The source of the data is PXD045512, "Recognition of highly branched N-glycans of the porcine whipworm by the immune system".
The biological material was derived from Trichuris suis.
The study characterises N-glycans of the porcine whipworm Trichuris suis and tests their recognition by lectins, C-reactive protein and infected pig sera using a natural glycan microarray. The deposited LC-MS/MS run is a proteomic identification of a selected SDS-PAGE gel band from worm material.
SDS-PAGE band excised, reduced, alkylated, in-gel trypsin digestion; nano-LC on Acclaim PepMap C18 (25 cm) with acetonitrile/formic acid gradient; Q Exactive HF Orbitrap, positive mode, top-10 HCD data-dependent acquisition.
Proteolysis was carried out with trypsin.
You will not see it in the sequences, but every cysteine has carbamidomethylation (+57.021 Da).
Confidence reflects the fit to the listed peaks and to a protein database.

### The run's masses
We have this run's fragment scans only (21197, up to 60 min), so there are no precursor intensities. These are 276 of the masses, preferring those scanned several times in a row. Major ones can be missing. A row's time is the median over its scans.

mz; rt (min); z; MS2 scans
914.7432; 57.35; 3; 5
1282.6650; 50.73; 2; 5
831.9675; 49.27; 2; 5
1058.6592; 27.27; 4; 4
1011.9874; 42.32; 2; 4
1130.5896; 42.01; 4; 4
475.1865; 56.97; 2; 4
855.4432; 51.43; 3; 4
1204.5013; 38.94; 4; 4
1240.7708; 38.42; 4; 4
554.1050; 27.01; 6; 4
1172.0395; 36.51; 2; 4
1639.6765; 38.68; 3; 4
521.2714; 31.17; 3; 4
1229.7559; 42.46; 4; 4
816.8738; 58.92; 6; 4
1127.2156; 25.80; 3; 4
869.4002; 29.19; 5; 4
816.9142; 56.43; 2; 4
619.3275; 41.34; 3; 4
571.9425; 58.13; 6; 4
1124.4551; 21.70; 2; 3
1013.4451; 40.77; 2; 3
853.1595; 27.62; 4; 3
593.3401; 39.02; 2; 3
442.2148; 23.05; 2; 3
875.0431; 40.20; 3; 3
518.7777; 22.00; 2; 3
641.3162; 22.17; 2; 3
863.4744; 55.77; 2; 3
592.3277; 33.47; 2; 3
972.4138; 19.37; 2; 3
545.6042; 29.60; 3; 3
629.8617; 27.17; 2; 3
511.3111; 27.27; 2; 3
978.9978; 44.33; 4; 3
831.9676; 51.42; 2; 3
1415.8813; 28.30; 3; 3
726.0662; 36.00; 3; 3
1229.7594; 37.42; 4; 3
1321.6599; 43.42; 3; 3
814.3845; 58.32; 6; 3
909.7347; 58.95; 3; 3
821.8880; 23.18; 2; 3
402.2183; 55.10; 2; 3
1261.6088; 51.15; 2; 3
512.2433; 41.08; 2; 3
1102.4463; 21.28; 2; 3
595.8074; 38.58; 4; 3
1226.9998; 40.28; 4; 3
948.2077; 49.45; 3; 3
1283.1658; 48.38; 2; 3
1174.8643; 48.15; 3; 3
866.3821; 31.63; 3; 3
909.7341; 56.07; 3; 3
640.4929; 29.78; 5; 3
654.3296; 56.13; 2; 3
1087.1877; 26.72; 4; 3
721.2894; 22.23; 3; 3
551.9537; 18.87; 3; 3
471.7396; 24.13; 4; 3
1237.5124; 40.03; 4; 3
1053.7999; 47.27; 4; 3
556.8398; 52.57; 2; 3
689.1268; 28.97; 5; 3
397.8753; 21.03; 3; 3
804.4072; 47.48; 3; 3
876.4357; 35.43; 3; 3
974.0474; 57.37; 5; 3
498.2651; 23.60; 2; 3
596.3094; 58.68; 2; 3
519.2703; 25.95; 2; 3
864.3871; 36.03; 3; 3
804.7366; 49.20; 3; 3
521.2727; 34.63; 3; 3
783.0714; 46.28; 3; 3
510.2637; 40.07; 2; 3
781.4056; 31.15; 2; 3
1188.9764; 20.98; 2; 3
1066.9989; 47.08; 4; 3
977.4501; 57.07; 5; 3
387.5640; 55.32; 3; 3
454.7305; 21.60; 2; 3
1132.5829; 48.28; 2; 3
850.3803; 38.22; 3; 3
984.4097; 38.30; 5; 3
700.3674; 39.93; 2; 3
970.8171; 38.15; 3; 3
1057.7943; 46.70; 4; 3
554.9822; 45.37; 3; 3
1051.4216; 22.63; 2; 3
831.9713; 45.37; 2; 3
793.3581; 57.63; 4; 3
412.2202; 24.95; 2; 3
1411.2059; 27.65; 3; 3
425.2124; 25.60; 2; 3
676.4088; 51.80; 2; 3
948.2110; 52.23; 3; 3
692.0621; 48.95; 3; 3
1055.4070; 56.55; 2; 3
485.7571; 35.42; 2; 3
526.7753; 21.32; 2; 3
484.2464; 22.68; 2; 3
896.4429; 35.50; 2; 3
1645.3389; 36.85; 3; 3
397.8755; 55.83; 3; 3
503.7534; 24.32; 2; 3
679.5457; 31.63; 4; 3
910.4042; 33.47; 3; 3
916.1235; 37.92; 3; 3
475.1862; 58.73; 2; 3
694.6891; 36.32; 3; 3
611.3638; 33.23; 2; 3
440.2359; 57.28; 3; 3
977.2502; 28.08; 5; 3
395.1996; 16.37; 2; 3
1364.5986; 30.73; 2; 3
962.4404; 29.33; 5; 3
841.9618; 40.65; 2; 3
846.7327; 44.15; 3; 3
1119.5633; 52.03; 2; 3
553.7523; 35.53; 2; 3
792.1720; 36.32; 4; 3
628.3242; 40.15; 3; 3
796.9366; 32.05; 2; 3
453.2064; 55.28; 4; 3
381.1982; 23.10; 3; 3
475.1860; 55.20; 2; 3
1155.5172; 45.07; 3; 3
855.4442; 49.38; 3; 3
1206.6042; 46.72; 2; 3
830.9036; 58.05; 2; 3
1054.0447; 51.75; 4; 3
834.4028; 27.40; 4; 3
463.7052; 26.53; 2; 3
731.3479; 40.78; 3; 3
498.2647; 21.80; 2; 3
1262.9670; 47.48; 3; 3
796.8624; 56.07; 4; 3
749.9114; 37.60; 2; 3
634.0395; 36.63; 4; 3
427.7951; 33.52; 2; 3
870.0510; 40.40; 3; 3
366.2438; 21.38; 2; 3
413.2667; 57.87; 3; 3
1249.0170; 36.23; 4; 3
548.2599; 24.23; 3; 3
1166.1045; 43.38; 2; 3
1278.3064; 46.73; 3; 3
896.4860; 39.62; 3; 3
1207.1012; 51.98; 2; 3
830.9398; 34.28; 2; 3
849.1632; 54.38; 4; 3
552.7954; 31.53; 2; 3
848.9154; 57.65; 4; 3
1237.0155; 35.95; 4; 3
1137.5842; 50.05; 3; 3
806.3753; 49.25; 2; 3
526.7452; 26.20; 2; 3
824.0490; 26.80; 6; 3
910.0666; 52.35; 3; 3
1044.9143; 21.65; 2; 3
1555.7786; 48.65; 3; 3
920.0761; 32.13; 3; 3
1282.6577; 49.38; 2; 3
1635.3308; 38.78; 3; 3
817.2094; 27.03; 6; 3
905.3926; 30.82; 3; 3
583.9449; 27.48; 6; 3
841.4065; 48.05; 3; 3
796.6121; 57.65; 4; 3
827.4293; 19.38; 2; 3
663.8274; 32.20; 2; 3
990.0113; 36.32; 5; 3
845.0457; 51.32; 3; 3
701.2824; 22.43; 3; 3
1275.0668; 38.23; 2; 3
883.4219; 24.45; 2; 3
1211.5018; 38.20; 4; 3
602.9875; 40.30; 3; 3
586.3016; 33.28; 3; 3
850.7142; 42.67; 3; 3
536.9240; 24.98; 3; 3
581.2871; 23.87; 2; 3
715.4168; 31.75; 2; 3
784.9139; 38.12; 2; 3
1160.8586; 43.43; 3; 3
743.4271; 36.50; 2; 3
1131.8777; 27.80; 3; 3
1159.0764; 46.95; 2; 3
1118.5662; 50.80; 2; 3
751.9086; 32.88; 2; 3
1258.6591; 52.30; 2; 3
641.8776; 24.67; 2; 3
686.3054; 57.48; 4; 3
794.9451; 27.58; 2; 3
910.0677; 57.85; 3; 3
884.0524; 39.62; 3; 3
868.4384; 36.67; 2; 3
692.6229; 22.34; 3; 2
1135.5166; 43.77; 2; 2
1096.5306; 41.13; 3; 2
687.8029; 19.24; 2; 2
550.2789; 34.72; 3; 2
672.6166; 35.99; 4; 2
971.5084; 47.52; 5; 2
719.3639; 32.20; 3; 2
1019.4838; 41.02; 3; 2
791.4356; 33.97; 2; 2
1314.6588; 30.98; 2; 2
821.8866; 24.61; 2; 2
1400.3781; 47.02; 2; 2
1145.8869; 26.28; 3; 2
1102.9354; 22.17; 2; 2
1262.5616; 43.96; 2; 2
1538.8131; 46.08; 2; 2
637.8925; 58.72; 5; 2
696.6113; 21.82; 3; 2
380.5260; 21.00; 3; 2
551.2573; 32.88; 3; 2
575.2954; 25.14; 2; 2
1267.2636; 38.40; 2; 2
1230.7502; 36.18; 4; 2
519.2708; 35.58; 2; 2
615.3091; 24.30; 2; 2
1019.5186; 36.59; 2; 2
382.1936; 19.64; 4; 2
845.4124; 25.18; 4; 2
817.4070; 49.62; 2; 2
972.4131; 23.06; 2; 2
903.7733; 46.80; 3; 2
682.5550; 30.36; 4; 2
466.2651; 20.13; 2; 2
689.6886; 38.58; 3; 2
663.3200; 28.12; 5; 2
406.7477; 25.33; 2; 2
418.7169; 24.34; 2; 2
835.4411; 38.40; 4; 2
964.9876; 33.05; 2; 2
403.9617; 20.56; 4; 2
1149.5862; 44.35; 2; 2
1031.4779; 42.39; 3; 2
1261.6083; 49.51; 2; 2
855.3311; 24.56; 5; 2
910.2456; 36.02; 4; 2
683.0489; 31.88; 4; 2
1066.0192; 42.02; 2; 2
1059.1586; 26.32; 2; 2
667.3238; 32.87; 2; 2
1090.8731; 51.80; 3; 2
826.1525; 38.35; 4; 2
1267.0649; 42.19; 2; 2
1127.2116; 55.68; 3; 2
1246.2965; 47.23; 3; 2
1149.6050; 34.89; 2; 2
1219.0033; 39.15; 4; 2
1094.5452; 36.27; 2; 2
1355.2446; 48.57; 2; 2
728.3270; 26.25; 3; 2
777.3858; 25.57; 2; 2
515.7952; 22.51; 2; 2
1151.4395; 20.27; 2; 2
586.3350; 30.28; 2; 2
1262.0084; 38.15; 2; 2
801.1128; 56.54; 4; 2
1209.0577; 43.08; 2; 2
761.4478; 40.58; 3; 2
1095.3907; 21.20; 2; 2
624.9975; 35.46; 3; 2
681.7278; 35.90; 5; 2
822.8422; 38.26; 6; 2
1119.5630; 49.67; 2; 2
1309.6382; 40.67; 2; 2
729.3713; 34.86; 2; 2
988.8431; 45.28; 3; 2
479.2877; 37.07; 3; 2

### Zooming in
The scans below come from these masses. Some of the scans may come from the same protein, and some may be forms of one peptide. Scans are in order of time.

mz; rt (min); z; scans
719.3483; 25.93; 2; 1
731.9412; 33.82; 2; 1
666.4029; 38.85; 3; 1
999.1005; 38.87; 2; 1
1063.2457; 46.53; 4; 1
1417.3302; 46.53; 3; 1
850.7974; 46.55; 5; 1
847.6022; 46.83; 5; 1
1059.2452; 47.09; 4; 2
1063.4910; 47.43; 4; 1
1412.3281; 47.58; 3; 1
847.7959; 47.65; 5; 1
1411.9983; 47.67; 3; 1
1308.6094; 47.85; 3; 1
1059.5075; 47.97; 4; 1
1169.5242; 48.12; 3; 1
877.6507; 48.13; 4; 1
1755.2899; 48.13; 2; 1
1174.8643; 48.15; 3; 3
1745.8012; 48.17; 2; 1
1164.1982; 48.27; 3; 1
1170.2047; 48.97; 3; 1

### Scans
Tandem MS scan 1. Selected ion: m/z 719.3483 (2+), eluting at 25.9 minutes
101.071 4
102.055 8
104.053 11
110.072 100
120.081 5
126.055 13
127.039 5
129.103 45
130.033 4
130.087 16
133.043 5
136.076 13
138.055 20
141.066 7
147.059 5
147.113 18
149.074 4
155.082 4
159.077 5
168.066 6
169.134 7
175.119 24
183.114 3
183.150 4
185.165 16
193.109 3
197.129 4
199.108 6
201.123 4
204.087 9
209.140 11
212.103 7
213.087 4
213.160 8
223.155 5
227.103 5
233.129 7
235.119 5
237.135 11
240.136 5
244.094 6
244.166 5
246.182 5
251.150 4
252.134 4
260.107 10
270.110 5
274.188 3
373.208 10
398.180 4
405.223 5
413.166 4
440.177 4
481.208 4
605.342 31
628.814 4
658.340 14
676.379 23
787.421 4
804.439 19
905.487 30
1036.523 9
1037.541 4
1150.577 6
Peptide matches:
1. GTENMTQAPYAVR: 0.99
Fragment ions: {"y(1)": 175.12, "y(2)": 274.19, "y(5)": 605.34, "y(6)": 676.38, "y(7)": 804.44, "y(8)": 905.49, "y(9)": 1036.52, "y(10)": 1150.58, "b(2)": 159.08, "b(2)-18": 141.07, "b(3)-18": 270.11, "Q immonium": 101.07, "E immonium": 102.06, "M immonium": 104.05, "Y immonium": 136.08}

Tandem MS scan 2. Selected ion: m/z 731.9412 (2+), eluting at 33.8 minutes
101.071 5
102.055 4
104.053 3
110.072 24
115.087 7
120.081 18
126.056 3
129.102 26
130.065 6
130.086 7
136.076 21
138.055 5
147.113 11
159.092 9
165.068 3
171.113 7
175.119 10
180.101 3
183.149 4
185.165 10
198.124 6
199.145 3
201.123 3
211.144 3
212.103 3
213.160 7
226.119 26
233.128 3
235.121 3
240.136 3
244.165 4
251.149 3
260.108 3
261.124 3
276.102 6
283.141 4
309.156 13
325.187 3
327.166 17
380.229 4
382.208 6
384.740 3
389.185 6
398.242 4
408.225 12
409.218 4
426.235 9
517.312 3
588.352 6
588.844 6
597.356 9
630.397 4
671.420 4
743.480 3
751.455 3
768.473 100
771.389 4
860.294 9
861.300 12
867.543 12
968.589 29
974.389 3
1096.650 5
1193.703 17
Peptide matches:
1. IGVPQTVPGLIVNR: 0.99
Fragment ions: {"y(1)": 175.12, "y(6)": 671.42, "y(7)": 768.47, "y(7)^2": 384.74, "y(8)": 867.54, "y(9)": 968.59, "y(10)": 1096.65, "y(11)": 1193.70, "y(11)^2": 597.36, "b(2)": 171.11, "y(7)-17": 751.46, "y(11)-18^2": 588.35, "y(11)-17^2": 588.84, "int(PQT-18)": 309.16, "int(VPQ)": 325.19, "int(PQT)": 327.17, "int(GVPQ)": 382.21, "int(VPQT)": 426.24, "Q immonium": 101.07}

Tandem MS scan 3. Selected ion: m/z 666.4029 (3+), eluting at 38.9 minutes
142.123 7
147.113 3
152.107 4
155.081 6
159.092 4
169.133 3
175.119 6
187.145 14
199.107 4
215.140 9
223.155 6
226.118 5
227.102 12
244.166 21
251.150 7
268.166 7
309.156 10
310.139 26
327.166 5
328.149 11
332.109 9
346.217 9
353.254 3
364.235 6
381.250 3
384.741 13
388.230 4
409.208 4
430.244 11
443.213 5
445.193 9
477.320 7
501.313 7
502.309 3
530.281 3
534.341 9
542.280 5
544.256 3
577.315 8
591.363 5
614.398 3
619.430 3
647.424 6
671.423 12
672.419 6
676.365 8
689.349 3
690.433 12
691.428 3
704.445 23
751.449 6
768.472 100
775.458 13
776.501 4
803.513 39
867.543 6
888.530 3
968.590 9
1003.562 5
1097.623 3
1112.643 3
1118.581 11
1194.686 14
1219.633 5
Relative to scan 2, the neutral mass is about 534.32 Da heavier. Shared peaks include that scan's y(1), y(6), y(7), y(7)^2, y(8) and y(9).
Peptide matches:
1. HILLGIGVPQ[+0.9840]TVPGLIVNR: 0.98
Fragment ions: {"y(1)": 175.12, "y(3)": 388.23, "y(4)": 501.31, "y(5)": 614.40, "y(6)": 671.42, "y(7)": 768.47, "y(7)^2": 384.74, "y(8)": 867.54, "y(9)": 968.59, "y(10)": 1097.62, "y(11)": 1194.69, "b(2)": 251.15, "b(3)": 364.24, "b(4)": 477.32, "b(5)": 534.34, "b(6)": 647.42, "b(7)": 704.45, "b(8)": 803.51, "y(7)-17": 751.45, "b(11)-18": 1112.64, "a(2)": 223.16, "a(6)": 619.43, "int(PG)": 155.08, "int(PQ[+0.9840]-28)": 199.11, "int(PQ[+0.9840])": 227.10, "int(PGL)": 268.17, "int(PQ[+0.9840]T-18)": 310.14, "int(PQ[+0.9840]T)": 328.15, "int(PGLI)": 381.25}

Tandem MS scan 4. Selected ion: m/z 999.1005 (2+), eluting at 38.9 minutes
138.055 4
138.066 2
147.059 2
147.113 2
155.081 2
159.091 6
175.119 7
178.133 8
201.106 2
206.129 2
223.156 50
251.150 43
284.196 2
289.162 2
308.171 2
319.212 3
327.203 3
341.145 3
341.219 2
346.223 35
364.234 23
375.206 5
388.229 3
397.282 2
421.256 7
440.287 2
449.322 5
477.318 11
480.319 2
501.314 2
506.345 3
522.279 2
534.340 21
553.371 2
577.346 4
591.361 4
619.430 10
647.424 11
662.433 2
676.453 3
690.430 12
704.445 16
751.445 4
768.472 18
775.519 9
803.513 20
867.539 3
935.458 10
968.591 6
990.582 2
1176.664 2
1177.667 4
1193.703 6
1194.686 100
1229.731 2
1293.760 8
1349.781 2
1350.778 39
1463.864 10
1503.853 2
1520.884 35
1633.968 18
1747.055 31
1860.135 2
Same neutral mass as scan 3, at another charge and at about the same time. Recurring here: that scan's b(8), y(1), y(3), y(4), y(7), y(8), y(9) and y(11).
Peptide matches:
1. HILLGIGVPQ[+0.9840]TVPGLIVNR: 0.98
Fragment ions: {"y(1)": 175.12, "y(2)": 289.16, "y(3)": 388.23, "y(4)": 501.31, "y(7)": 768.47, "y(8)": 867.54, "y(9)": 968.59, "y(11)": 1194.69, "y(12)": 1293.76, "y(13)": 1350.78, "y(14)": 1463.86, "y(15)": 1520.88, "y(16)": 1633.97, "y(17)": 1747.06, "y(18)": 1860.14, "b(2)": 251.15, "b(3)": 364.23, "b(4)": 477.32, "b(5)": 534.34, "b(6)": 647.42, "b(7)": 704.45, "b(8)": 803.51, "b(12)": 1229.73, "y(7)-17": 751.45, "y(11)-18": 1176.66, "y(11)-17": 1177.67, "y(15)-17": 1503.85, "b(3)-18": 346.22, "a(2)": 223.16, "a(4)": 449.32, "a(5)": 506.35, "a(6)": 619.43, "a(7)": 676.45, "a(8)": 775.52, "p-17^2": 990.58, "int(PG)": 155.08, "int(LLG)": 284.20, "int(IVN)": 327.20, "int(LGIG)": 341.22, "int(ILLG)": 397.28, "int(LIVN)": 440.29, "int(PGLIV)": 480.32}

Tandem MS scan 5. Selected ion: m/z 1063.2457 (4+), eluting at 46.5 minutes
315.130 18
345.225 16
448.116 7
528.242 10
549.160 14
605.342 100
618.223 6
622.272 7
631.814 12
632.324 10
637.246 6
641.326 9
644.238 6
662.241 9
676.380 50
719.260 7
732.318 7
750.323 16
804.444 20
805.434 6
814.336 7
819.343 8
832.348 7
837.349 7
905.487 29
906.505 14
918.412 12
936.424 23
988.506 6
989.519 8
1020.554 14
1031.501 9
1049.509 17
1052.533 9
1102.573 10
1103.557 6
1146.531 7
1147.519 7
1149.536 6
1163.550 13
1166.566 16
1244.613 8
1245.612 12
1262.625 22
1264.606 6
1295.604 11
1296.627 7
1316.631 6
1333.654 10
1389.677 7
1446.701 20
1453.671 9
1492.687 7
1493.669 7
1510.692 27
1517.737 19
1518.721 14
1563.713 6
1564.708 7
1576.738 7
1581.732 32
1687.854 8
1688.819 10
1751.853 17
Peptide matches:
1. LCGSGFQSVINVAQDFLTGDCDIGIAGGTENM[+15.9949]TQAPYAVR picked at isotope +1: 0.98
Fragment ions: {"y(3)": 345.23, "y(5)": 605.34, "y(6)": 676.38, "y(7)": 804.44, "y(8)": 905.49, "y(9)": 1052.53, "y(10)": 1166.57, "y(11)": 1295.60, "y(13)": 1453.67, "y(14)": 1510.69, "y(15)": 1581.73, "y(17)": 1751.85, "b(6)": 622.27, "b(7)": 750.32, "b(8)": 837.35, "b(9)": 936.42, "b(10)": 1049.51, "b(11)": 1163.55, "b(12)": 1262.63, "b(13)": 1333.65, "b(15)": 1576.74, "y(10)-17": 1149.54, "y(13)-64": 1389.68, "y(14)-64": 1446.70, "y(14)-18": 1492.69, "y(14)-17": 1493.67, "y(15)-64": 1517.74, "y(15)-18": 1563.71, "y(15)-17": 1564.71, "y(22)-18^2": 1147.52, "b(7)-18": 732.32, "b(8)-18": 819.34, "b(9)-18": 918.41, "b(10)-18": 1031.50, "b(11)-17": 1146.53, "b(12)-18": 1244.61, "b(12)-17": 1245.61, "b(13)-17": 1316.63, "int(AQD)": 315.13, "int(GDCD)": 448.12}

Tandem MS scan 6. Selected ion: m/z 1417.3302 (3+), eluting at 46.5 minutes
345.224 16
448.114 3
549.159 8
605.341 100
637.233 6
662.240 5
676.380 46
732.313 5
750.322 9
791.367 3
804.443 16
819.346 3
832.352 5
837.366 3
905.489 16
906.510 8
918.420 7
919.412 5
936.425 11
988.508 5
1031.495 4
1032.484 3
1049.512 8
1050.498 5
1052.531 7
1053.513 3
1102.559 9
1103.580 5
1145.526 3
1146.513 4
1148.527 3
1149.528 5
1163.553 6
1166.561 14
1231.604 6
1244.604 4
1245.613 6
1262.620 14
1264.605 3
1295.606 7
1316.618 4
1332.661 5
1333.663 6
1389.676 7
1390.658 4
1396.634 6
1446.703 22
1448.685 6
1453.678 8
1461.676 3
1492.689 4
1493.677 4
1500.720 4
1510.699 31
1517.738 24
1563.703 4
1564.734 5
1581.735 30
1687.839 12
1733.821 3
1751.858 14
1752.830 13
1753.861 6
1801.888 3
Peptide matches:
1. LCGSGFQSVINVAQDFLTGDCDIGIAGGTENM[+15.9949]TQAPYAVR picked at isotope +1: 0.95
Fragment ions: {"y(3)": 345.22, "y(5)": 605.34, "y(6)": 676.38, "y(7)": 804.44, "y(8)": 905.49, "y(9)": 1052.53, "y(10)": 1166.56, "y(11)": 1295.61, "y(13)": 1453.68, "y(14)": 1510.70, "y(15)": 1581.74, "y(15)^2": 791.37, "y(17)": 1751.86, "b(7)": 750.32, "b(8)": 837.37, "b(9)": 936.43, "b(10)": 1049.51, "b(11)": 1163.55, "b(12)": 1262.62, "b(13)": 1333.66, "y(10)-64": 1102.56, "y(10)-17": 1149.53, "y(11)-64": 1231.60, "y(12)-64": 1332.66, "y(13)-64": 1389.68, "y(14)-64": 1446.70, "y(14)-18": 1492.69, "y(14)-17": 1493.68, "y(15)-64": 1517.74, "y(17)-64": 1687.84, "y(17)-18": 1733.82, "b(7)-18": 732.31, "b(8)-18": 819.35, "b(9)-18": 918.42, "b(10)-18": 1031.50, "b(10)-17": 1032.48, "b(11)-17": 1146.51, "b(12)-18": 1244.60, "b(13)-17": 1316.62, "int(GDCD)": 448.11, "b(12)-18 13C": 1245.61}

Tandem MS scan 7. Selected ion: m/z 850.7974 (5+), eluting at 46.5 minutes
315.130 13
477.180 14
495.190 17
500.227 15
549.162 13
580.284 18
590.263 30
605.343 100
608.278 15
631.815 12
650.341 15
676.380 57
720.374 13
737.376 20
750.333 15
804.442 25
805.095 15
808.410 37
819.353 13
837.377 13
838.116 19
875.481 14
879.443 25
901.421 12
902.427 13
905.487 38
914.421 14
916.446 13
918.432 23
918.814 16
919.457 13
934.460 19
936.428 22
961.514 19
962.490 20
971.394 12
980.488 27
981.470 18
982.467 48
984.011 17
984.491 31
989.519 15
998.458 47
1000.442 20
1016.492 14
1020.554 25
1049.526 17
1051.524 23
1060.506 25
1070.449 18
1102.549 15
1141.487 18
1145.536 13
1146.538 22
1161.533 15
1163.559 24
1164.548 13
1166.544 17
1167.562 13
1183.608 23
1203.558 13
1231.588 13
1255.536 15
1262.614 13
Against scan 1, the neutral mass is about 2812.27 Da heavier. Shared peaks include scan 1's y(5), y(6), y(7) and y(8).
Peptide matches:
1. LCGSGFQSVINVAQDFLTGDCDIGIAGGTEN[+0.9840]M[+15.9949]TQAPYAVR: 0.70
2. LCGSGFQSVINVAQDFLTGDCDIGIAGGTENM[+15.9949]TQAPYAVR picked at isotope +1: 0.15
Fragment ions (first sequence): {"y(5)": 605.34, "y(6)": 676.38, "y(7)": 804.44, "y(8)": 905.49, "y(10)": 1167.56, "b(7)": 750.33, "b(9)": 936.43, "b(10)": 1049.53, "b(11)": 1163.56, "b(12)": 1262.61, "y(19)-17^2": 982.47, "b(8)-18": 819.35, "b(9)-18": 918.43, "b(11)-18": 1145.54, "b(11)-17": 1146.54, "int(AQD)": 315.13}

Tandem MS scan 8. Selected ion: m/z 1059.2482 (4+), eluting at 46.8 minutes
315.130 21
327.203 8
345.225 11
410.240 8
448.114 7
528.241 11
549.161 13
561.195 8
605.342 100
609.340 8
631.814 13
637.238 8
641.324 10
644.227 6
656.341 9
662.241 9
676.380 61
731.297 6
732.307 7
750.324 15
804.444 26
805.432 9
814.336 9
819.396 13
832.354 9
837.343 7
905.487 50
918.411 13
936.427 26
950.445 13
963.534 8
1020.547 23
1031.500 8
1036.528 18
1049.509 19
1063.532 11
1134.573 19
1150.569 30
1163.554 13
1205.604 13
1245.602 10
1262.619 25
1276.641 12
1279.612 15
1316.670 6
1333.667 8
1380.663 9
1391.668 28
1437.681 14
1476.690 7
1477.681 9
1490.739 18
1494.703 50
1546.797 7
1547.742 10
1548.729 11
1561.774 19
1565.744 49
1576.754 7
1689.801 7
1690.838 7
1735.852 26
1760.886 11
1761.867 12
Peptide matches:
1. LCGSGFQSVINVAQDFLTGDCDIGIAGGTENMTQAPYAVR picked at isotope +1: 0.95
Fragment ions: {"y(3)": 345.23, "y(5)": 605.34, "y(6)": 676.38, "y(7)": 804.44, "y(8)": 905.49, "y(9)": 1036.53, "y(10)": 1150.57, "y(11)": 1279.61, "y(12)": 1380.66, "y(13)": 1437.68, "y(14)": 1494.70, "y(15)": 1565.74, "y(17)": 1735.85, "b(7)": 750.32, "b(9)": 936.43, "b(10)": 1049.51, "b(11)": 1163.55, "b(12)": 1262.62, "b(13)": 1333.67, "b(15)": 1576.75, "y(14)-18": 1476.69, "y(14)-17": 1477.68, "y(15)-18": 1547.74, "y(15)-17": 1548.73, "y(32)-18^2": 1689.80, "b(7)-18": 732.31, "b(9)-18": 918.41, "b(10)-18": 1031.50, "b(12)-17": 1245.60, "int(AQD)": 315.13, "int(VIN)": 327.20, "int(GDCD)": 448.11}

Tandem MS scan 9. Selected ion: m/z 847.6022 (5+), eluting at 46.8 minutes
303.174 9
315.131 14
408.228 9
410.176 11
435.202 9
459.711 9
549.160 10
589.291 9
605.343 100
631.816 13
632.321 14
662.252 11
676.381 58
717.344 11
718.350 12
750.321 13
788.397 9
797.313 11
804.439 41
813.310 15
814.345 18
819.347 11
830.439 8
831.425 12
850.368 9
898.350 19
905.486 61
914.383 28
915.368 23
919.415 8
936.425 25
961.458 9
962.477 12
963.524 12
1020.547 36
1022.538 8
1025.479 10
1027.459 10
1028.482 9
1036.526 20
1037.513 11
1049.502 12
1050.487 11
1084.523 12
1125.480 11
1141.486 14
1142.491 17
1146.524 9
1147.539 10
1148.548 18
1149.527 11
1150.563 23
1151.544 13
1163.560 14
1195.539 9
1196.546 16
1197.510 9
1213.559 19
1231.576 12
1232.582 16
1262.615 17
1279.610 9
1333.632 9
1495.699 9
Peptide matches:
1. LCGSGFQSVINVAQDFLTGDCDIGIAGGTENMTQAPYAVR picked at isotope +1: 0.85
Fragment ions: {"y(5)": 605.34, "y(5)^2": 303.17, "y(6)": 676.38, "y(7)": 804.44, "y(8)": 905.49, "y(9)": 1036.53, "y(10)": 1150.56, "y(11)": 1279.61, "b(7)": 750.32, "b(9)": 936.43, "b(10)": 1049.50, "b(11)": 1163.56, "b(12)": 1262.62, "b(8)-18": 819.35, "b(9)-17": 919.42, "b(11)-17": 1146.52, "int(AQD)": 315.13}

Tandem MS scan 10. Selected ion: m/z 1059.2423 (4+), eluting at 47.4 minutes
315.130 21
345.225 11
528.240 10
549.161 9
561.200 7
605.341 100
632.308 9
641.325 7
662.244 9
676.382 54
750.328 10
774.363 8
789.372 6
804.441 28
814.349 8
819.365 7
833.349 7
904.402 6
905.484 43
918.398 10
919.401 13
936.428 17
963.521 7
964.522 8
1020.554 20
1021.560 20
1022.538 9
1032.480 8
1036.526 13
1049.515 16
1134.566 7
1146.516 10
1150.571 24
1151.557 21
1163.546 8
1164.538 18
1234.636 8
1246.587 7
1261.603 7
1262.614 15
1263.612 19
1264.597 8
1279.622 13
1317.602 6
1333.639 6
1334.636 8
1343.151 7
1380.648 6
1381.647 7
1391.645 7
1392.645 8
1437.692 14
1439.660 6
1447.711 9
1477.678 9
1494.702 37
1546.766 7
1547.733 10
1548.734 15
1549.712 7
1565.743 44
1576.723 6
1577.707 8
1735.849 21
Against scan 1, the neutral mass is about 2796.26 Da heavier. The peaks in common include that scan's y(5), y(6), y(7), y(8), y(9) and y(10).
Peptide matches:
1. LCGSGFQSVIN[+0.9840]VAQDFLTGDCDIGIAGGTENMTQAPYAVR: 0.95
Fragment ions: {"y(3)": 345.23, "y(5)": 605.34, "y(6)": 676.38, "y(7)": 804.44, "y(8)": 905.48, "y(9)": 1036.53, "y(10)": 1150.57, "y(11)": 1279.62, "y(12)": 1380.65, "y(13)": 1437.69, "y(14)": 1494.70, "y(15)": 1565.74, "y(17)": 1735.85, "b(7)": 750.33, "b(9)": 936.43, "b(10)": 1049.52, "b(11)": 1164.54, "b(12)": 1263.61, "b(13)": 1334.64, "b(15)": 1577.71, "y(11)-18": 1261.60, "y(14)-17": 1477.68, "y(15)-18": 1547.73, "y(15)-17": 1548.73, "y(15)-18^2": 774.36, "b(9)-17": 919.40, "b(10)-17": 1032.48, "b(11)-18": 1146.52, "b(12)-17": 1246.59, "b(13)-17": 1317.60, "int(AQD)": 315.13, "y(12) 13C": 1381.65}

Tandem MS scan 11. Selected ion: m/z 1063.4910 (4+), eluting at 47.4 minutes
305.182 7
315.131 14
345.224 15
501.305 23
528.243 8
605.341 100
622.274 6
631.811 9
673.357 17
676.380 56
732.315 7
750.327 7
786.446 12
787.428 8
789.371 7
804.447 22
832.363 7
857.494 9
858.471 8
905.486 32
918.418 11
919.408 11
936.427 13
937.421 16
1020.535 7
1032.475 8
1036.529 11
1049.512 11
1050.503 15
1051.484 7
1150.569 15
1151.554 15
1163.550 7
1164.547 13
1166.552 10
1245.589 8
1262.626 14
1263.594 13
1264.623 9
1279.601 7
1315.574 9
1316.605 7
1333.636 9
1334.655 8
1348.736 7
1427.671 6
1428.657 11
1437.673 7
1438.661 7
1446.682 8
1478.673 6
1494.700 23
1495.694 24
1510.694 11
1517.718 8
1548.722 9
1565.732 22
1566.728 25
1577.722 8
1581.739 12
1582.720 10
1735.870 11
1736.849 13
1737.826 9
Peptide matches:
1. LCGSGFQSVINVAQ[+0.9840]DFLTGDCDIGIAGGTENM[+15.9949]TQAPYAVR picked at isotope +1: 0.55
2. LCGSGFQSVIN[+0.9840]VAQDFLTGDCDIGIAGGTENM[+15.9949]TQAPYAVR picked at isotope +1: 0.25
3. LCGSGFQSVINVAQDFLTGDCDIGIAGGTENM[+15.9949]TQAPYAVR picked at isotope +2: 0.05
Fragment ions (first sequence): {"y(3)": 345.22, "y(5)": 605.34, "y(6)": 676.38, "y(7)": 804.45, "y(8)": 905.49, "y(10)": 1166.55, "y(14)": 1510.69, "y(15)": 1581.74, "y(24)^2": 1263.59, "y(28)^2": 1494.70, "b(6)": 622.27, "b(7)": 750.33, "b(9)": 936.43, "b(10)": 1049.51, "b(11)": 1163.55, "b(12)": 1262.63, "b(13)": 1333.64, "b(15)": 1577.72, "b(7)-18": 732.32, "b(9)-18": 918.42, "b(9)-17": 919.41, "b(10)-17": 1032.48, "b(12)-17": 1245.59, "b(9) 13C": 937.42, "b(11) 13C": 1164.55}

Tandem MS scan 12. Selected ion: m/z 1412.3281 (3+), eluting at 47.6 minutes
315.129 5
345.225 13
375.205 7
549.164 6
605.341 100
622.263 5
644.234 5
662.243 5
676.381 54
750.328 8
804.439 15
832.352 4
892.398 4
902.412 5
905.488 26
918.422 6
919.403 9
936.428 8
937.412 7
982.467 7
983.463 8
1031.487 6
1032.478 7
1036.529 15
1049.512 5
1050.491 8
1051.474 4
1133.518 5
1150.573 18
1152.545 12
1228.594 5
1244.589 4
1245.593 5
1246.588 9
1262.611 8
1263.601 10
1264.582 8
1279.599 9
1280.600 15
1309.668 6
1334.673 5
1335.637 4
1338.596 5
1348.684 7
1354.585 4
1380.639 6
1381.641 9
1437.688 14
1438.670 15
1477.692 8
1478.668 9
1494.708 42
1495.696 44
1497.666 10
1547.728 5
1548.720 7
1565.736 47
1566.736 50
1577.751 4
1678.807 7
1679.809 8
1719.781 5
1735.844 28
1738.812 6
Peptide matches:
1. LCGSGFQSVIN[+0.9840]VAQDFLTGDCDIGIAGGTENMTQAPYAVR picked at isotope +1: 0.55
2. LCGSGFQSVINVAQDFLTGDCDIGIAGGTENMTQAPYAVR picked at isotope +2: 0.25
3. LCGSGFQSVINVAQ[+0.9840]DFLTGDCDIGIAGGTENMTQAPYAVR picked at isotope +1: 0.05
Fragment ions (first sequence): {"y(3)": 345.23, "y(5)": 605.34, "y(6)": 676.38, "y(7)": 804.44, "y(8)": 905.49, "y(9)": 1036.53, "y(10)": 1150.57, "y(11)": 1279.60, "y(13)": 1437.69, "y(14)": 1494.71, "y(15)": 1565.74, "y(16)": 1678.81, "y(17)": 1735.84, "b(6)": 622.26, "b(7)": 750.33, "b(9)": 936.43, "b(10)": 1049.51, "b(12)": 1263.60, "b(15)": 1577.75, "y(14)-17": 1477.69, "y(15)-18": 1547.73, "y(15)-17": 1548.72, "b(9)-18": 918.42, "b(9)-17": 919.40, "b(10)-18": 1031.49, "b(10)-17": 1032.48, "b(12)-18": 1245.59, "b(12)-17": 1246.59, "int(AQD)": 315.13, "y(11) 13C": 1280.60, "y(15) 13C": 1566.74, "y(16) 13C": 1679.81}

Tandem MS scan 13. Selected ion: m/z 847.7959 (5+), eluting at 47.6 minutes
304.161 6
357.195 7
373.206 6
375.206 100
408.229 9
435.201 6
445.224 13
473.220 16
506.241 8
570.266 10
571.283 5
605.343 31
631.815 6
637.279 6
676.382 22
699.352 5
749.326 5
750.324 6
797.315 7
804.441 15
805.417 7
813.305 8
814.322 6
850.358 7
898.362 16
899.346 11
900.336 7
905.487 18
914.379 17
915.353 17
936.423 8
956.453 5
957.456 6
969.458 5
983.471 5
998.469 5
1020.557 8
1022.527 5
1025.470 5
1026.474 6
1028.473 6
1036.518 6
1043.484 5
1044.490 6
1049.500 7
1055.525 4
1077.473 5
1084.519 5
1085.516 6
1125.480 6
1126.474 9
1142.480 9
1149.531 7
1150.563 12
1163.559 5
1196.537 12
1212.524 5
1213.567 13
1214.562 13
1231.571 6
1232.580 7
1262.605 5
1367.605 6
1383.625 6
Peptide matches:
1. LCGSGFQSVINVAQDFLTGDCDIGIAGGTENMTQAPYAVR picked at isotope +2: 0.50
2. LCGSGFQSVINVAQ[+0.9840]DFLTGDCDIGIAGGTENMTQAPYAVR picked at isotope +1: 0.30
3. LCGSGFQSVINVAQDFLTGDCDIGIAGGTEN[+0.9840]MTQAPYAVR picked at isotope +1: 0.05
Fragment ions (first sequence): {"y(5)": 605.34, "y(6)": 676.38, "y(7)": 804.44, "y(8)": 905.49, "y(9)": 1036.52, "y(10)": 1150.56, "b(7)": 750.32, "b(9)": 936.42, "b(10)": 1049.50, "b(11)": 1163.56, "b(12)": 1262.61}

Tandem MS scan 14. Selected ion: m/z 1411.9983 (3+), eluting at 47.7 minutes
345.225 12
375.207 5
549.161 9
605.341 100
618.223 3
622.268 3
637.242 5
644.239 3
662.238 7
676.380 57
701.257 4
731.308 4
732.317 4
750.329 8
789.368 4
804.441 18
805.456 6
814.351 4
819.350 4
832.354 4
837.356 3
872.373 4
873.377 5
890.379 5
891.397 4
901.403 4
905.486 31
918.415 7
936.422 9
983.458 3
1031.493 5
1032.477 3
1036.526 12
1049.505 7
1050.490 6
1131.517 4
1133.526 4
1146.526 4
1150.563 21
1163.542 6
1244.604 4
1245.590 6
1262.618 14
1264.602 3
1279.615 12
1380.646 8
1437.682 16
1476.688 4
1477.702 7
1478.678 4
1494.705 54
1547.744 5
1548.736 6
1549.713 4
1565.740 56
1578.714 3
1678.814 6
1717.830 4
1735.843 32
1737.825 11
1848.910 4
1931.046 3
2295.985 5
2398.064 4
Peptide matches:
1. LCGSGFQSVINVAQDFLTGDCDIGIAGGTENMTQAPYAVR picked at isotope +1: 0.95
2. LCGSGFQSVINVAQ[+0.9840]DFLTGDCDIGIAGGTENMTQAPYAVR: 0.05
Fragment ions (first sequence): {"y(3)": 345.23, "y(5)": 605.34, "y(6)": 676.38, "y(7)": 804.44, "y(8)": 905.49, "y(9)": 1036.53, "y(10)": 1150.56, "y(11)": 1279.62, "y(12)": 1380.65, "y(13)": 1437.68, "y(14)": 1494.71, "y(15)": 1565.74, "y(16)": 1678.81, "y(17)": 1735.84, "y(18)": 1848.91, "b(6)": 622.27, "b(7)": 750.33, "b(8)": 837.36, "b(9)": 936.42, "b(10)": 1049.51, "b(11)": 1163.54, "b(12)": 1262.62, "y(10)-17": 1133.53, "y(14)-18": 1476.69, "y(15)-18": 1547.74, "y(15)-17": 1548.74, "y(17)-18": 1717.83, "b(7)-18": 732.32, "b(8)-18": 819.35, "b(9)-18": 918.42, "b(10)-18": 1031.49, "b(10)-17": 1032.48, "b(11)-17": 1146.53, "b(12)-18": 1244.60, "b(12)-17": 1245.59, "y(14)-18 13C": 1477.70}

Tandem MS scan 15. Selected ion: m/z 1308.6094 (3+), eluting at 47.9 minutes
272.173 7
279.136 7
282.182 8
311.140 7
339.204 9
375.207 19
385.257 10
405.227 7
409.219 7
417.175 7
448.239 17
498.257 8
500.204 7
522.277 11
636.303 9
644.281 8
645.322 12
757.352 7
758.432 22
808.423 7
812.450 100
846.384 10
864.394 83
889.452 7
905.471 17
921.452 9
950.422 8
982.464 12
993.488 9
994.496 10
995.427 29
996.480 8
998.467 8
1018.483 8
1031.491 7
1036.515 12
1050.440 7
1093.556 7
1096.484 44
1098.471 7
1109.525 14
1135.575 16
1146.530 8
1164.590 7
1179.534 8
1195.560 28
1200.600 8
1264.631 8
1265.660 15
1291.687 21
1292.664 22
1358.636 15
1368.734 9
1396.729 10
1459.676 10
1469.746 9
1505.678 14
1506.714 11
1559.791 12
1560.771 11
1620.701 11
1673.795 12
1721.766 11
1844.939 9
Peptide matches:
1. FGTKLGATYEFEDTLWETLTDFYVTMPMGMTAEK: 0.90
Fragment ions: {"y(4)": 448.24, "y(6)": 636.30, "y(8)": 864.39, "y(9)": 995.43, "y(10)": 1096.48, "y(11)": 1195.56, "y(12)": 1358.64, "y(13)": 1505.68, "y(14)": 1620.70, "y(15)": 1721.77, "b(13)": 1459.68, "b(15)": 1673.80, "y(8)-18": 846.38, "b(8)-18": 758.43, "b(16)-18^2": 921.45, "int(WET)": 417.18}

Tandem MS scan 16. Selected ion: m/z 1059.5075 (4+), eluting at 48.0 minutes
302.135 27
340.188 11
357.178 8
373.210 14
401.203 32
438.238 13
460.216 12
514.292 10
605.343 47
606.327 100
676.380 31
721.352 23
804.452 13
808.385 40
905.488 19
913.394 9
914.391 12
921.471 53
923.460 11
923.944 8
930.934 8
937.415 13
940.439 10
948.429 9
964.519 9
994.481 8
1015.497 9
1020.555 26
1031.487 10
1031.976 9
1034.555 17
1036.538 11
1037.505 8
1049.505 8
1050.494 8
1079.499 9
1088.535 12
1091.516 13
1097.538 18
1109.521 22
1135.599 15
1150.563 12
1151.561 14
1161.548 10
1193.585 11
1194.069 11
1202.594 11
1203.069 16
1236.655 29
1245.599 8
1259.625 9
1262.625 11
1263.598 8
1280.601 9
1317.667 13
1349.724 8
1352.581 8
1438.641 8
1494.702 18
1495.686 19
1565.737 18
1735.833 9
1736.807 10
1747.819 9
Peptide matches:
1. LCGSGFQSVINVAQDFLTGDCDIGIAGGTENMTQAPYAVR picked at isotope +2: 0.55
2. LCGSGFQSVINVAQDFLTGDCDIGIAGGTEN[+0.9840]MTQAPYAVR picked at isotope +1: 0.20
3. LCGSGFQ[+0.9840]SVINVAQDFLTGDCDIGIAGGTENMTQAPYAVR picked at isotope +1: 0.10
Fragment ions (first sequence): {"y(5)": 605.34, "y(6)": 676.38, "y(7)": 804.45, "y(8)": 905.49, "y(9)": 1036.54, "y(10)": 1150.56, "y(14)": 1494.70, "y(15)": 1565.74, "y(17)": 1735.83, "b(10)": 1049.51, "b(12)": 1262.63, "b(10)-18": 1031.49, "b(12)-17": 1245.60, "y(10) 13C": 1151.56}

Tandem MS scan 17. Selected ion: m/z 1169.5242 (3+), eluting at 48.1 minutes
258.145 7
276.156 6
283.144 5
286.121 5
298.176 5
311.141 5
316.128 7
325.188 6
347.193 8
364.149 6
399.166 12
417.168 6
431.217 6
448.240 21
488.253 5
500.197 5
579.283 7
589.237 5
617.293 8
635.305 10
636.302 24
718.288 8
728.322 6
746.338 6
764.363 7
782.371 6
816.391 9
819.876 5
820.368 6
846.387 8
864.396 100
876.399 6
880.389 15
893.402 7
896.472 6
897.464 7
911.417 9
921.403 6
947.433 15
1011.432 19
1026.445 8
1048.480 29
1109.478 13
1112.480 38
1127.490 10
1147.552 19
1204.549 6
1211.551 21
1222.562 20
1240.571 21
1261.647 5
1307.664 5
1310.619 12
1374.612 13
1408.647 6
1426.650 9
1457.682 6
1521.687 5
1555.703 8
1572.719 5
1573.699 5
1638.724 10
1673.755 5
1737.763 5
Compared with scan 15, this peptide measures about 417.26 Da lighter. The peaks in common include that scan's y(4), y(6) and y(8).
Peptide matches:
1. LGATYEFEDTLWETLTDFYVTM[+15.9949]PMGMTAEK: 0.95
Fragment ions: {"y(2)": 276.16, "y(3)": 347.19, "y(4)": 448.24, "y(5)": 579.28, "y(6)": 636.30, "y(8)": 864.40, "y(9)": 1011.43, "y(10)": 1112.48, "y(11)": 1211.55, "y(12)": 1374.61, "y(13)": 1521.69, "y(15)": 1737.76, "b(6)": 635.31, "b(7)": 782.37, "b(8)": 911.42, "b(9)": 1026.45, "b(10)": 1127.49, "b(11)": 1240.57, "b(12)": 1426.65, "b(13)": 1555.70, "y(2)-18": 258.15, "y(4)-17": 431.22, "y(8)-18": 846.39, "y(9)-64": 947.43, "y(10)-64": 1048.48, "y(11)-64": 1147.55, "y(12)-64": 1310.62, "y(13)-64": 1457.68, "y(14)-64": 1572.72, "y(15)-64": 1673.76, "y(26)-18^2": 1573.70, "b(4)-18": 325.19, "b(5)-18": 488.25, "b(6)-18": 617.29, "b(7)-18": 764.36, "b(8)-18": 893.40, "b(10)-18": 1109.48, "b(11)-18": 1222.56, "b(12)-18": 1408.65, "b(14)-18": 1638.72, "int(FY-28)": 283.14, "int(PMG)": 286.12, "int(FY)": 311.14, "int(WE)": 316.13, "int(TDF)": 364.15}

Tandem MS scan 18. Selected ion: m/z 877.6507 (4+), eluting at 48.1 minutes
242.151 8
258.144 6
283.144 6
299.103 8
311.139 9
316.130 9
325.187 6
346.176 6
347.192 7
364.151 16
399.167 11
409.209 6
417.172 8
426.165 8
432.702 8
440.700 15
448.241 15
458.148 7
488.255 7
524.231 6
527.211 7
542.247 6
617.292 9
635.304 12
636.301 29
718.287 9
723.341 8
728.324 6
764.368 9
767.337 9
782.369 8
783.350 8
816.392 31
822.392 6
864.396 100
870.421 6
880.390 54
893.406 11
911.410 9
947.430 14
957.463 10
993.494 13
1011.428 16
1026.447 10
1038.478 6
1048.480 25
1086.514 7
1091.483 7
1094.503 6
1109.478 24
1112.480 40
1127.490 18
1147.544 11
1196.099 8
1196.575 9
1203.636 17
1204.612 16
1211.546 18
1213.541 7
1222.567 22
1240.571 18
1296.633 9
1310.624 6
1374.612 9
Peptide matches:
1. LGATYEFEDTLWETLTDFYVTMPM[+15.9949]GMTAEK picked at isotope +1: 0.55
2. LGATYEFEDTLWETLTDFYVTM[+15.9949]PMGMTAEK picked at isotope +1: 0.35
Fragment ions (first sequence): {"y(3)": 347.19, "y(4)": 448.24, "y(6)": 636.30, "y(8)": 880.39, "y(8)^2": 440.70, "y(9)": 1011.43, "y(10)": 1112.48, "y(11)": 1211.55, "y(12)": 1374.61, "b(3)": 242.15, "b(6)": 635.30, "b(7)": 782.37, "b(8)": 911.41, "b(9)": 1026.45, "b(10)": 1127.49, "b(11)": 1240.57, "y(2)-18": 258.14, "y(8)-64": 816.39, "y(9)-64": 947.43, "y(10)-64": 1048.48, "y(11)-64": 1147.54, "b(4)-18": 325.19, "b(5)-18": 488.26, "b(6)-18": 617.29, "b(7)-18": 764.37, "b(8)-18": 893.41, "b(10)-18": 1109.48, "b(11)-18": 1222.57, "int(FY-28)": 283.14, "int(FY)": 311.14, "int(WE)": 316.13, "int(TDF)": 364.15, "int(DFY)": 426.17, "int(TDFY)": 527.21}

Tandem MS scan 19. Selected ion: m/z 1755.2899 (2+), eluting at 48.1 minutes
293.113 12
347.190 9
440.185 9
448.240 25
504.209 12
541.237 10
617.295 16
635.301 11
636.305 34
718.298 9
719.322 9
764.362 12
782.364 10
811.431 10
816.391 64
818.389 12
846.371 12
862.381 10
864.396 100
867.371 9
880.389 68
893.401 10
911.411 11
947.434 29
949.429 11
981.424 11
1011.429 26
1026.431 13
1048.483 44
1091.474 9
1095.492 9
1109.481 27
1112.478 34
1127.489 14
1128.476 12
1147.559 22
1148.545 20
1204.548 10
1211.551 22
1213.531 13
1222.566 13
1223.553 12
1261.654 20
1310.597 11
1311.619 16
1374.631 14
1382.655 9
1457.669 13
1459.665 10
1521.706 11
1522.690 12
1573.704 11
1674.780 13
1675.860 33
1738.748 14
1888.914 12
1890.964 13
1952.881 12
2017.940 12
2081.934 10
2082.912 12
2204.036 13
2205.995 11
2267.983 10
Peptide matches:
1. LGATYEFEDTLWETLTDFYVTMPM[+15.9949]GMTAEK picked at isotope +3: 0.75
2. LGATYEFEDTLWETLTDFYVTM[+15.9949]PMGMTAEK picked at isotope +3: 0.10
Fragment ions (first sequence): {"y(3)": 347.19, "y(4)": 448.24, "y(6)": 636.31, "y(8)": 880.39, "y(9)": 1011.43, "y(10)": 1112.48, "y(11)": 1211.55, "y(12)": 1374.63, "y(13)": 1521.71, "b(6)": 635.30, "b(7)": 782.36, "b(8)": 911.41, "b(9)": 1026.43, "b(10)": 1127.49, "y(8)-64": 816.39, "y(8)-18": 862.38, "y(9)-64": 947.43, "y(10)-64": 1048.48, "y(26)-18^2": 1573.70, "b(6)-18": 617.30, "b(7)-18": 764.36, "b(8)-18": 893.40, "b(10)-18": 1109.48, "b(11)-18": 1222.57}

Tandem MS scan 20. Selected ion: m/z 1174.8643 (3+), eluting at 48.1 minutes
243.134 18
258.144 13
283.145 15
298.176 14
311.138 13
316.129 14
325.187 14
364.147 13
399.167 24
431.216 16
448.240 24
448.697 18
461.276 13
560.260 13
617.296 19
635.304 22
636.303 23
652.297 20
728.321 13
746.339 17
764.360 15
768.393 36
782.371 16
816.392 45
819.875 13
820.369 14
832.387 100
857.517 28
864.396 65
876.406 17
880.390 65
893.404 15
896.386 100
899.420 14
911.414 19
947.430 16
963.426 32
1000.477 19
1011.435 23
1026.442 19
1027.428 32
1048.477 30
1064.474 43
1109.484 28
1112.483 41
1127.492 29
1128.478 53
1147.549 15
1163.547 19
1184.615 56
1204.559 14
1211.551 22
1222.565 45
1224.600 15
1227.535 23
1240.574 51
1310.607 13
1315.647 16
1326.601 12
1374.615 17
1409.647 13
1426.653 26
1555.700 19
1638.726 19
Compared with scan 17, this peptide measures about 16.02 Da heavier. Recurring here: scan 17's b(7), b(8), b(9), b(10), b(11), b(12), b(13) and y(4). Shifted by that mass: scan 17's y(10) to 1128.48.
Peptide matches:
1. LGATYEFEDTLWETLTDFYVTMPM[+15.9949]GM[+15.9949]TAEK: 0.70
2. LGATYEFEDTLWETLTDFYVTM[+15.9949]PMGM[+15.9949]TAEK: 0.10
3. LGATYEFEDTLWETLTDFYVTM[+15.9949]PM[+15.9949]GMTAEK: 0.10
Fragment ions (first sequence): {"y(4)": 448.24, "y(6)": 652.30, "y(8)": 896.39, "y(8)^2": 448.70, "y(9)": 1027.43, "y(10)": 1128.48, "y(11)": 1227.54, "b(6)": 635.30, "b(7)": 782.37, "b(8)": 911.41, "b(9)": 1026.44, "b(10)": 1127.49, "b(11)": 1240.57, "b(12)": 1426.65, "b(13)": 1555.70, "y(2)-18": 258.14, "y(4)-17": 431.22, "y(8)-64": 832.39, "y(9)-64": 963.43, "y(10)-64": 1064.47, "y(11)-64": 1163.55, "y(12)-64": 1326.60, "b(4)-18": 325.19, "b(6)-18": 617.30, "b(7)-18": 764.36, "b(8)-18": 893.40, "b(10)-18": 1109.48, "b(11)-18": 1222.57, "b(14)-18": 1638.73}

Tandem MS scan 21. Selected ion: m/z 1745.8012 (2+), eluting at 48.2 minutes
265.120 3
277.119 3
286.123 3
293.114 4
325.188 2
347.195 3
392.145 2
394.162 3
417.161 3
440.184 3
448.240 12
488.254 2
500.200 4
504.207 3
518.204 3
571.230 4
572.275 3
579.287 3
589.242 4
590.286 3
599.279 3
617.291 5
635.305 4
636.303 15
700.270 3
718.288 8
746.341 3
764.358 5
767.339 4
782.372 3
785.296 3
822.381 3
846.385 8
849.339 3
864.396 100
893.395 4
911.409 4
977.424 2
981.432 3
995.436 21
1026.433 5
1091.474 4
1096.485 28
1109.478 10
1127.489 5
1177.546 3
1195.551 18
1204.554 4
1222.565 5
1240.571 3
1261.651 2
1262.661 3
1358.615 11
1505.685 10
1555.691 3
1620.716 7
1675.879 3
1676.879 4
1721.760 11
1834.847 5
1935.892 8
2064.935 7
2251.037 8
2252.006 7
Compared with scan 17, this peptide measures about 15.96 Da lighter. Shared peaks include scan 17's b(10), b(11), b(13), y(3), y(4), y(5), y(6) and y(8).
Peptide matches:
1. LGATYEFEDTLWETLTDFYVTMPMGMTAEK: 0.99
Fragment ions: {"y(3)": 347.20, "y(4)": 448.24, "y(5)": 579.29, "y(6)": 636.30, "y(7)": 767.34, "y(8)": 864.40, "y(9)": 995.44, "y(10)": 1096.49, "y(11)": 1195.55, "y(12)": 1358.62, "y(13)": 1505.69, "y(14)": 1620.72, "y(15)": 1721.76, "y(16)": 1834.85, "y(17)": 1935.89, "y(18)": 2064.94, "b(6)": 635.31, "b(7)": 782.37, "b(8)": 911.41, "b(9)": 1026.43, "b(10)": 1127.49, "b(11)": 1240.57, "b(13)": 1555.69, "y(8)-18": 846.39, "y(9)-18": 977.42, "y(11)-18": 1177.55, "b(4)-18": 325.19, "b(5)-18": 488.25, "b(6)-18": 617.29, "b(7)-18": 764.36, "b(10)-18": 1109.48, "b(11)-18": 1222.57, "int(TY)": 265.12, "int(EF)": 277.12, "int(PMG)": 286.12, "int(YE)": 293.11, "int(FED)": 392.15, "int(TYE)": 394.16, "int(MPMG)": 417.16, "int(YEF)": 440.18}

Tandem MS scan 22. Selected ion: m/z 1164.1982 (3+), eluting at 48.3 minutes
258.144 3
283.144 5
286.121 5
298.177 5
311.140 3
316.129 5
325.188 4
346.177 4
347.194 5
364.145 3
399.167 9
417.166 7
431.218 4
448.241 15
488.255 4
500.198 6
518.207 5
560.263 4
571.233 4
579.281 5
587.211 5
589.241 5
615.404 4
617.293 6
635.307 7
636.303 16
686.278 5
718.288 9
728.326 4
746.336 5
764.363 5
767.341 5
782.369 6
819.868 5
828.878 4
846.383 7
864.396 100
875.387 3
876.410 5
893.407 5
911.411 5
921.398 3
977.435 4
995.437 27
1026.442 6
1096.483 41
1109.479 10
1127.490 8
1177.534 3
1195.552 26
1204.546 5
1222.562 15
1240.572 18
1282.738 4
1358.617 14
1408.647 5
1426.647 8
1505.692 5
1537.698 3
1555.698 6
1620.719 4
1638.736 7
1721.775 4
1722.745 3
The same neutral mass as scan 21, at another charge and at about the same time. The peaks in common include scan 21's y(7), y(8), y(9), y(10), y(11), y(12), y(13) and y(14).
Peptide matches:
1. LGATYEFEDTLWETLTDFYVTMPMGMTAEK: 0.99
Fragment ions: {"y(3)": 347.19, "y(4)": 448.24, "y(5)": 579.28, "y(6)": 636.30, "y(7)": 767.34, "y(8)": 864.40, "y(9)": 995.44, "y(10)": 1096.48, "y(11)": 1195.55, "y(12)": 1358.62, "y(13)": 1505.69, "y(14)": 1620.72, "b(6)": 635.31, "b(7)": 782.37, "b(8)": 911.41, "b(9)": 1026.44, "b(10)": 1127.49, "b(11)": 1240.57, "b(12)": 1426.65, "b(13)": 1555.70, "y(2)-18": 258.14, "y(4)-17": 431.22, "y(8)-18": 846.38, "y(9)-18": 977.44, "y(11)-18": 1177.53, "b(4)-18": 325.19, "b(5)-18": 488.26, "b(6)-18": 617.29, "b(7)-18": 764.36, "b(8)-18": 893.41, "b(10)-18": 1109.48, "b(11)-18": 1222.56, "b(12)-18": 1408.65, "b(13)-18": 1537.70, "b(14)-18": 1638.74, "int(FY-28)": 283.14, "int(PMG)": 286.12, "int(FY)": 311.14, "int(WE)": 316.13, "int(MPMG)": 417.17, "int(PMGMT)": 518.21}

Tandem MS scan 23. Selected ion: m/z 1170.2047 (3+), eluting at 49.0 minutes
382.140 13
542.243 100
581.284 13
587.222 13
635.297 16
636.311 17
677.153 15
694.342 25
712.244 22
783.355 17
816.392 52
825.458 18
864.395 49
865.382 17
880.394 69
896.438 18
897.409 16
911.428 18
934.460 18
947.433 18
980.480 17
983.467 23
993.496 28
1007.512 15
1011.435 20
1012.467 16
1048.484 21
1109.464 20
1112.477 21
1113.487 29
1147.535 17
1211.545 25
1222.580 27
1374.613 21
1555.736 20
Peptide matches:
1. LGATYEFEDTLWETLTDFYVTMPM[+15.9949]GMTAEK picked at isotope +2: 0.40
2. LGATYEFEDTLWETLTDFYVTM[+15.9949]PMGMTAEK picked at isotope +2: 0.40
3. LGATYEFEDTLWETLTDFYVTMPMGM[+15.9949]TAEK picked at isotope +2: 0.05
Fragment ions (first sequence): {"y(6)": 636.31, "y(8)": 880.39, "y(9)": 1011.44, "y(10)": 1112.48, "y(11)": 1211.55, "y(12)": 1374.61, "b(6)": 635.30, "b(8)": 911.43, "y(8)-64": 816.39, "y(9)-64": 947.43, "y(10)-64": 1048.48, "b(10)-18": 1109.46, "b(11)-18": 1222.58, "y(10) 13C": 1113.49}

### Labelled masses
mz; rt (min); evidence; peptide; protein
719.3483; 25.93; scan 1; GTENMTQAPYAVR; Acetyl-CoA C-acetyltransferase (A0A085NEL3)
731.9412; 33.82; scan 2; IGVPQTVPGLIVNR; Acetyl-CoA C-acetyltransferase (A0A085NEL3)
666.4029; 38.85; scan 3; HILLGIGVPQ[+0.9840]TVPGLIVNR; Acetyl-CoA C-acetyltransferase (A0A085NEL3)
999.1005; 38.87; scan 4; HILLGIGVPQ[+0.9840]TVPGLIVNR; Acetyl-CoA C-acetyltransferase (A0A085NEL3)
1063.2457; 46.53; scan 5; LCGSGFQSVINVAQDFLTGDCDIGIAGGTENM[+15.9949]TQAPYAVR picked at isotope +1; Acetyl-CoA C-acetyltransferase (A0A085NEL3)
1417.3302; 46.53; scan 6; LCGSGFQSVINVAQDFLTGDCDIGIAGGTENM[+15.9949]TQAPYAVR picked at isotope +1; Acetyl-CoA C-acetyltransferase (A0A085NEL3)
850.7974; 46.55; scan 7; LCGSGFQSVINVAQDFLTGDCDIGIAGGTEN[+0.9840]M[+15.9949]TQAPYAVR (uncertain); Acetyl-CoA C-acetyltransferase (A0A085NEL3)
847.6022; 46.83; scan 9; LCGSGFQSVINVAQDFLTGDCDIGIAGGTENMTQAPYAVR picked at isotope +1; Acetyl-CoA C-acetyltransferase (A0A085NEL3)
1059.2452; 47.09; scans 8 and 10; LCGSGFQSVINVAQDFLTGDCDIGIAGGTENMTQAPYAVR picked at isotope +1; Acetyl-CoA C-acetyltransferase (A0A085NEL3)
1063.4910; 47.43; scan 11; LCGSGFQSVINVAQ[+0.9840]DFLTGDCDIGIAGGTENM[+15.9949]TQAPYAVR picked at isotope +1 (uncertain); Acetyl-CoA C-acetyltransferase (A0A085NEL3)
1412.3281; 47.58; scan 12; LCGSGFQSVIN[+0.9840]VAQDFLTGDCDIGIAGGTENMTQAPYAVR picked at isotope +1 (uncertain); Acetyl-CoA C-acetyltransferase (A0A085NEL3)
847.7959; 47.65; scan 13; LCGSGFQSVINVAQDFLTGDCDIGIAGGTENMTQAPYAVR picked at isotope +2 (uncertain); Acetyl-CoA C-acetyltransferase (A0A085NEL3)
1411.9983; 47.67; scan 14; LCGSGFQSVINVAQDFLTGDCDIGIAGGTENMTQAPYAVR picked at isotope +1; Acetyl-CoA C-acetyltransferase (A0A085NEL3)
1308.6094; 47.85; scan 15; FGTKLGATYEFEDTLWETLTDFYVTMPMGMTAEK; Acetyl-CoA C-acetyltransferase (A0A085NEL3)
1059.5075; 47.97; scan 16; LCGSGFQSVINVAQDFLTGDCDIGIAGGTENMTQAPYAVR picked at isotope +2 (uncertain); Acetyl-CoA C-acetyltransferase (A0A085NEL3)
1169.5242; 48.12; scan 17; LGATYEFEDTLWETLTDFYVTM[+15.9949]PMGMTAEK; Acetyl-CoA C-acetyltransferase (A0A085NEL3)
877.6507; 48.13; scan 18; LGATYEFEDTLWETLTDFYVTMPM[+15.9949]GMTAEK picked at isotope +1 (site uncertain); Acetyl-CoA C-acetyltransferase (A0A085NEL3)
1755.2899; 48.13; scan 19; LGATYEFEDTLWETLTDFYVTMPM[+15.9949]GMTAEK picked at isotope +3 (site uncertain); Acetyl-CoA C-acetyltransferase (A0A085NEL3)
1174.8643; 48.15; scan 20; LGATYEFEDTLWETLTDFYVTMPM[+15.9949]GM[+15.9949]TAEK (site uncertain); Acetyl-CoA C-acetyltransferase (A0A085NEL3)
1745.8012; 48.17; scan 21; LGATYEFEDTLWETLTDFYVTMPMGMTAEK; Acetyl-CoA C-acetyltransferase (A0A085NEL3)
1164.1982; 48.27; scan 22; LGATYEFEDTLWETLTDFYVTMPMGMTAEK; Acetyl-CoA C-acetyltransferase (A0A085NEL3)
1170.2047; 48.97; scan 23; LGATYEFEDTLWETLTDFYVTMPM[+15.9949]GMTAEK picked at isotope +2 (site uncertain); Acetyl-CoA C-acetyltransferase (A0A085NEL3)

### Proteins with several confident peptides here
- Scans 1, 2, 3, 4, 5, 6, 7, 8, 9, 10, 11, 12, 13, 14, 15, 16, 17, 18, 19, 20, 21, 22 and 23: 6 peptides of Acetyl-CoA C-acetyltransferase (M513_10372, A0A085NEL3). These scans cover residues 72-130 and 134-167 of its 397 residues.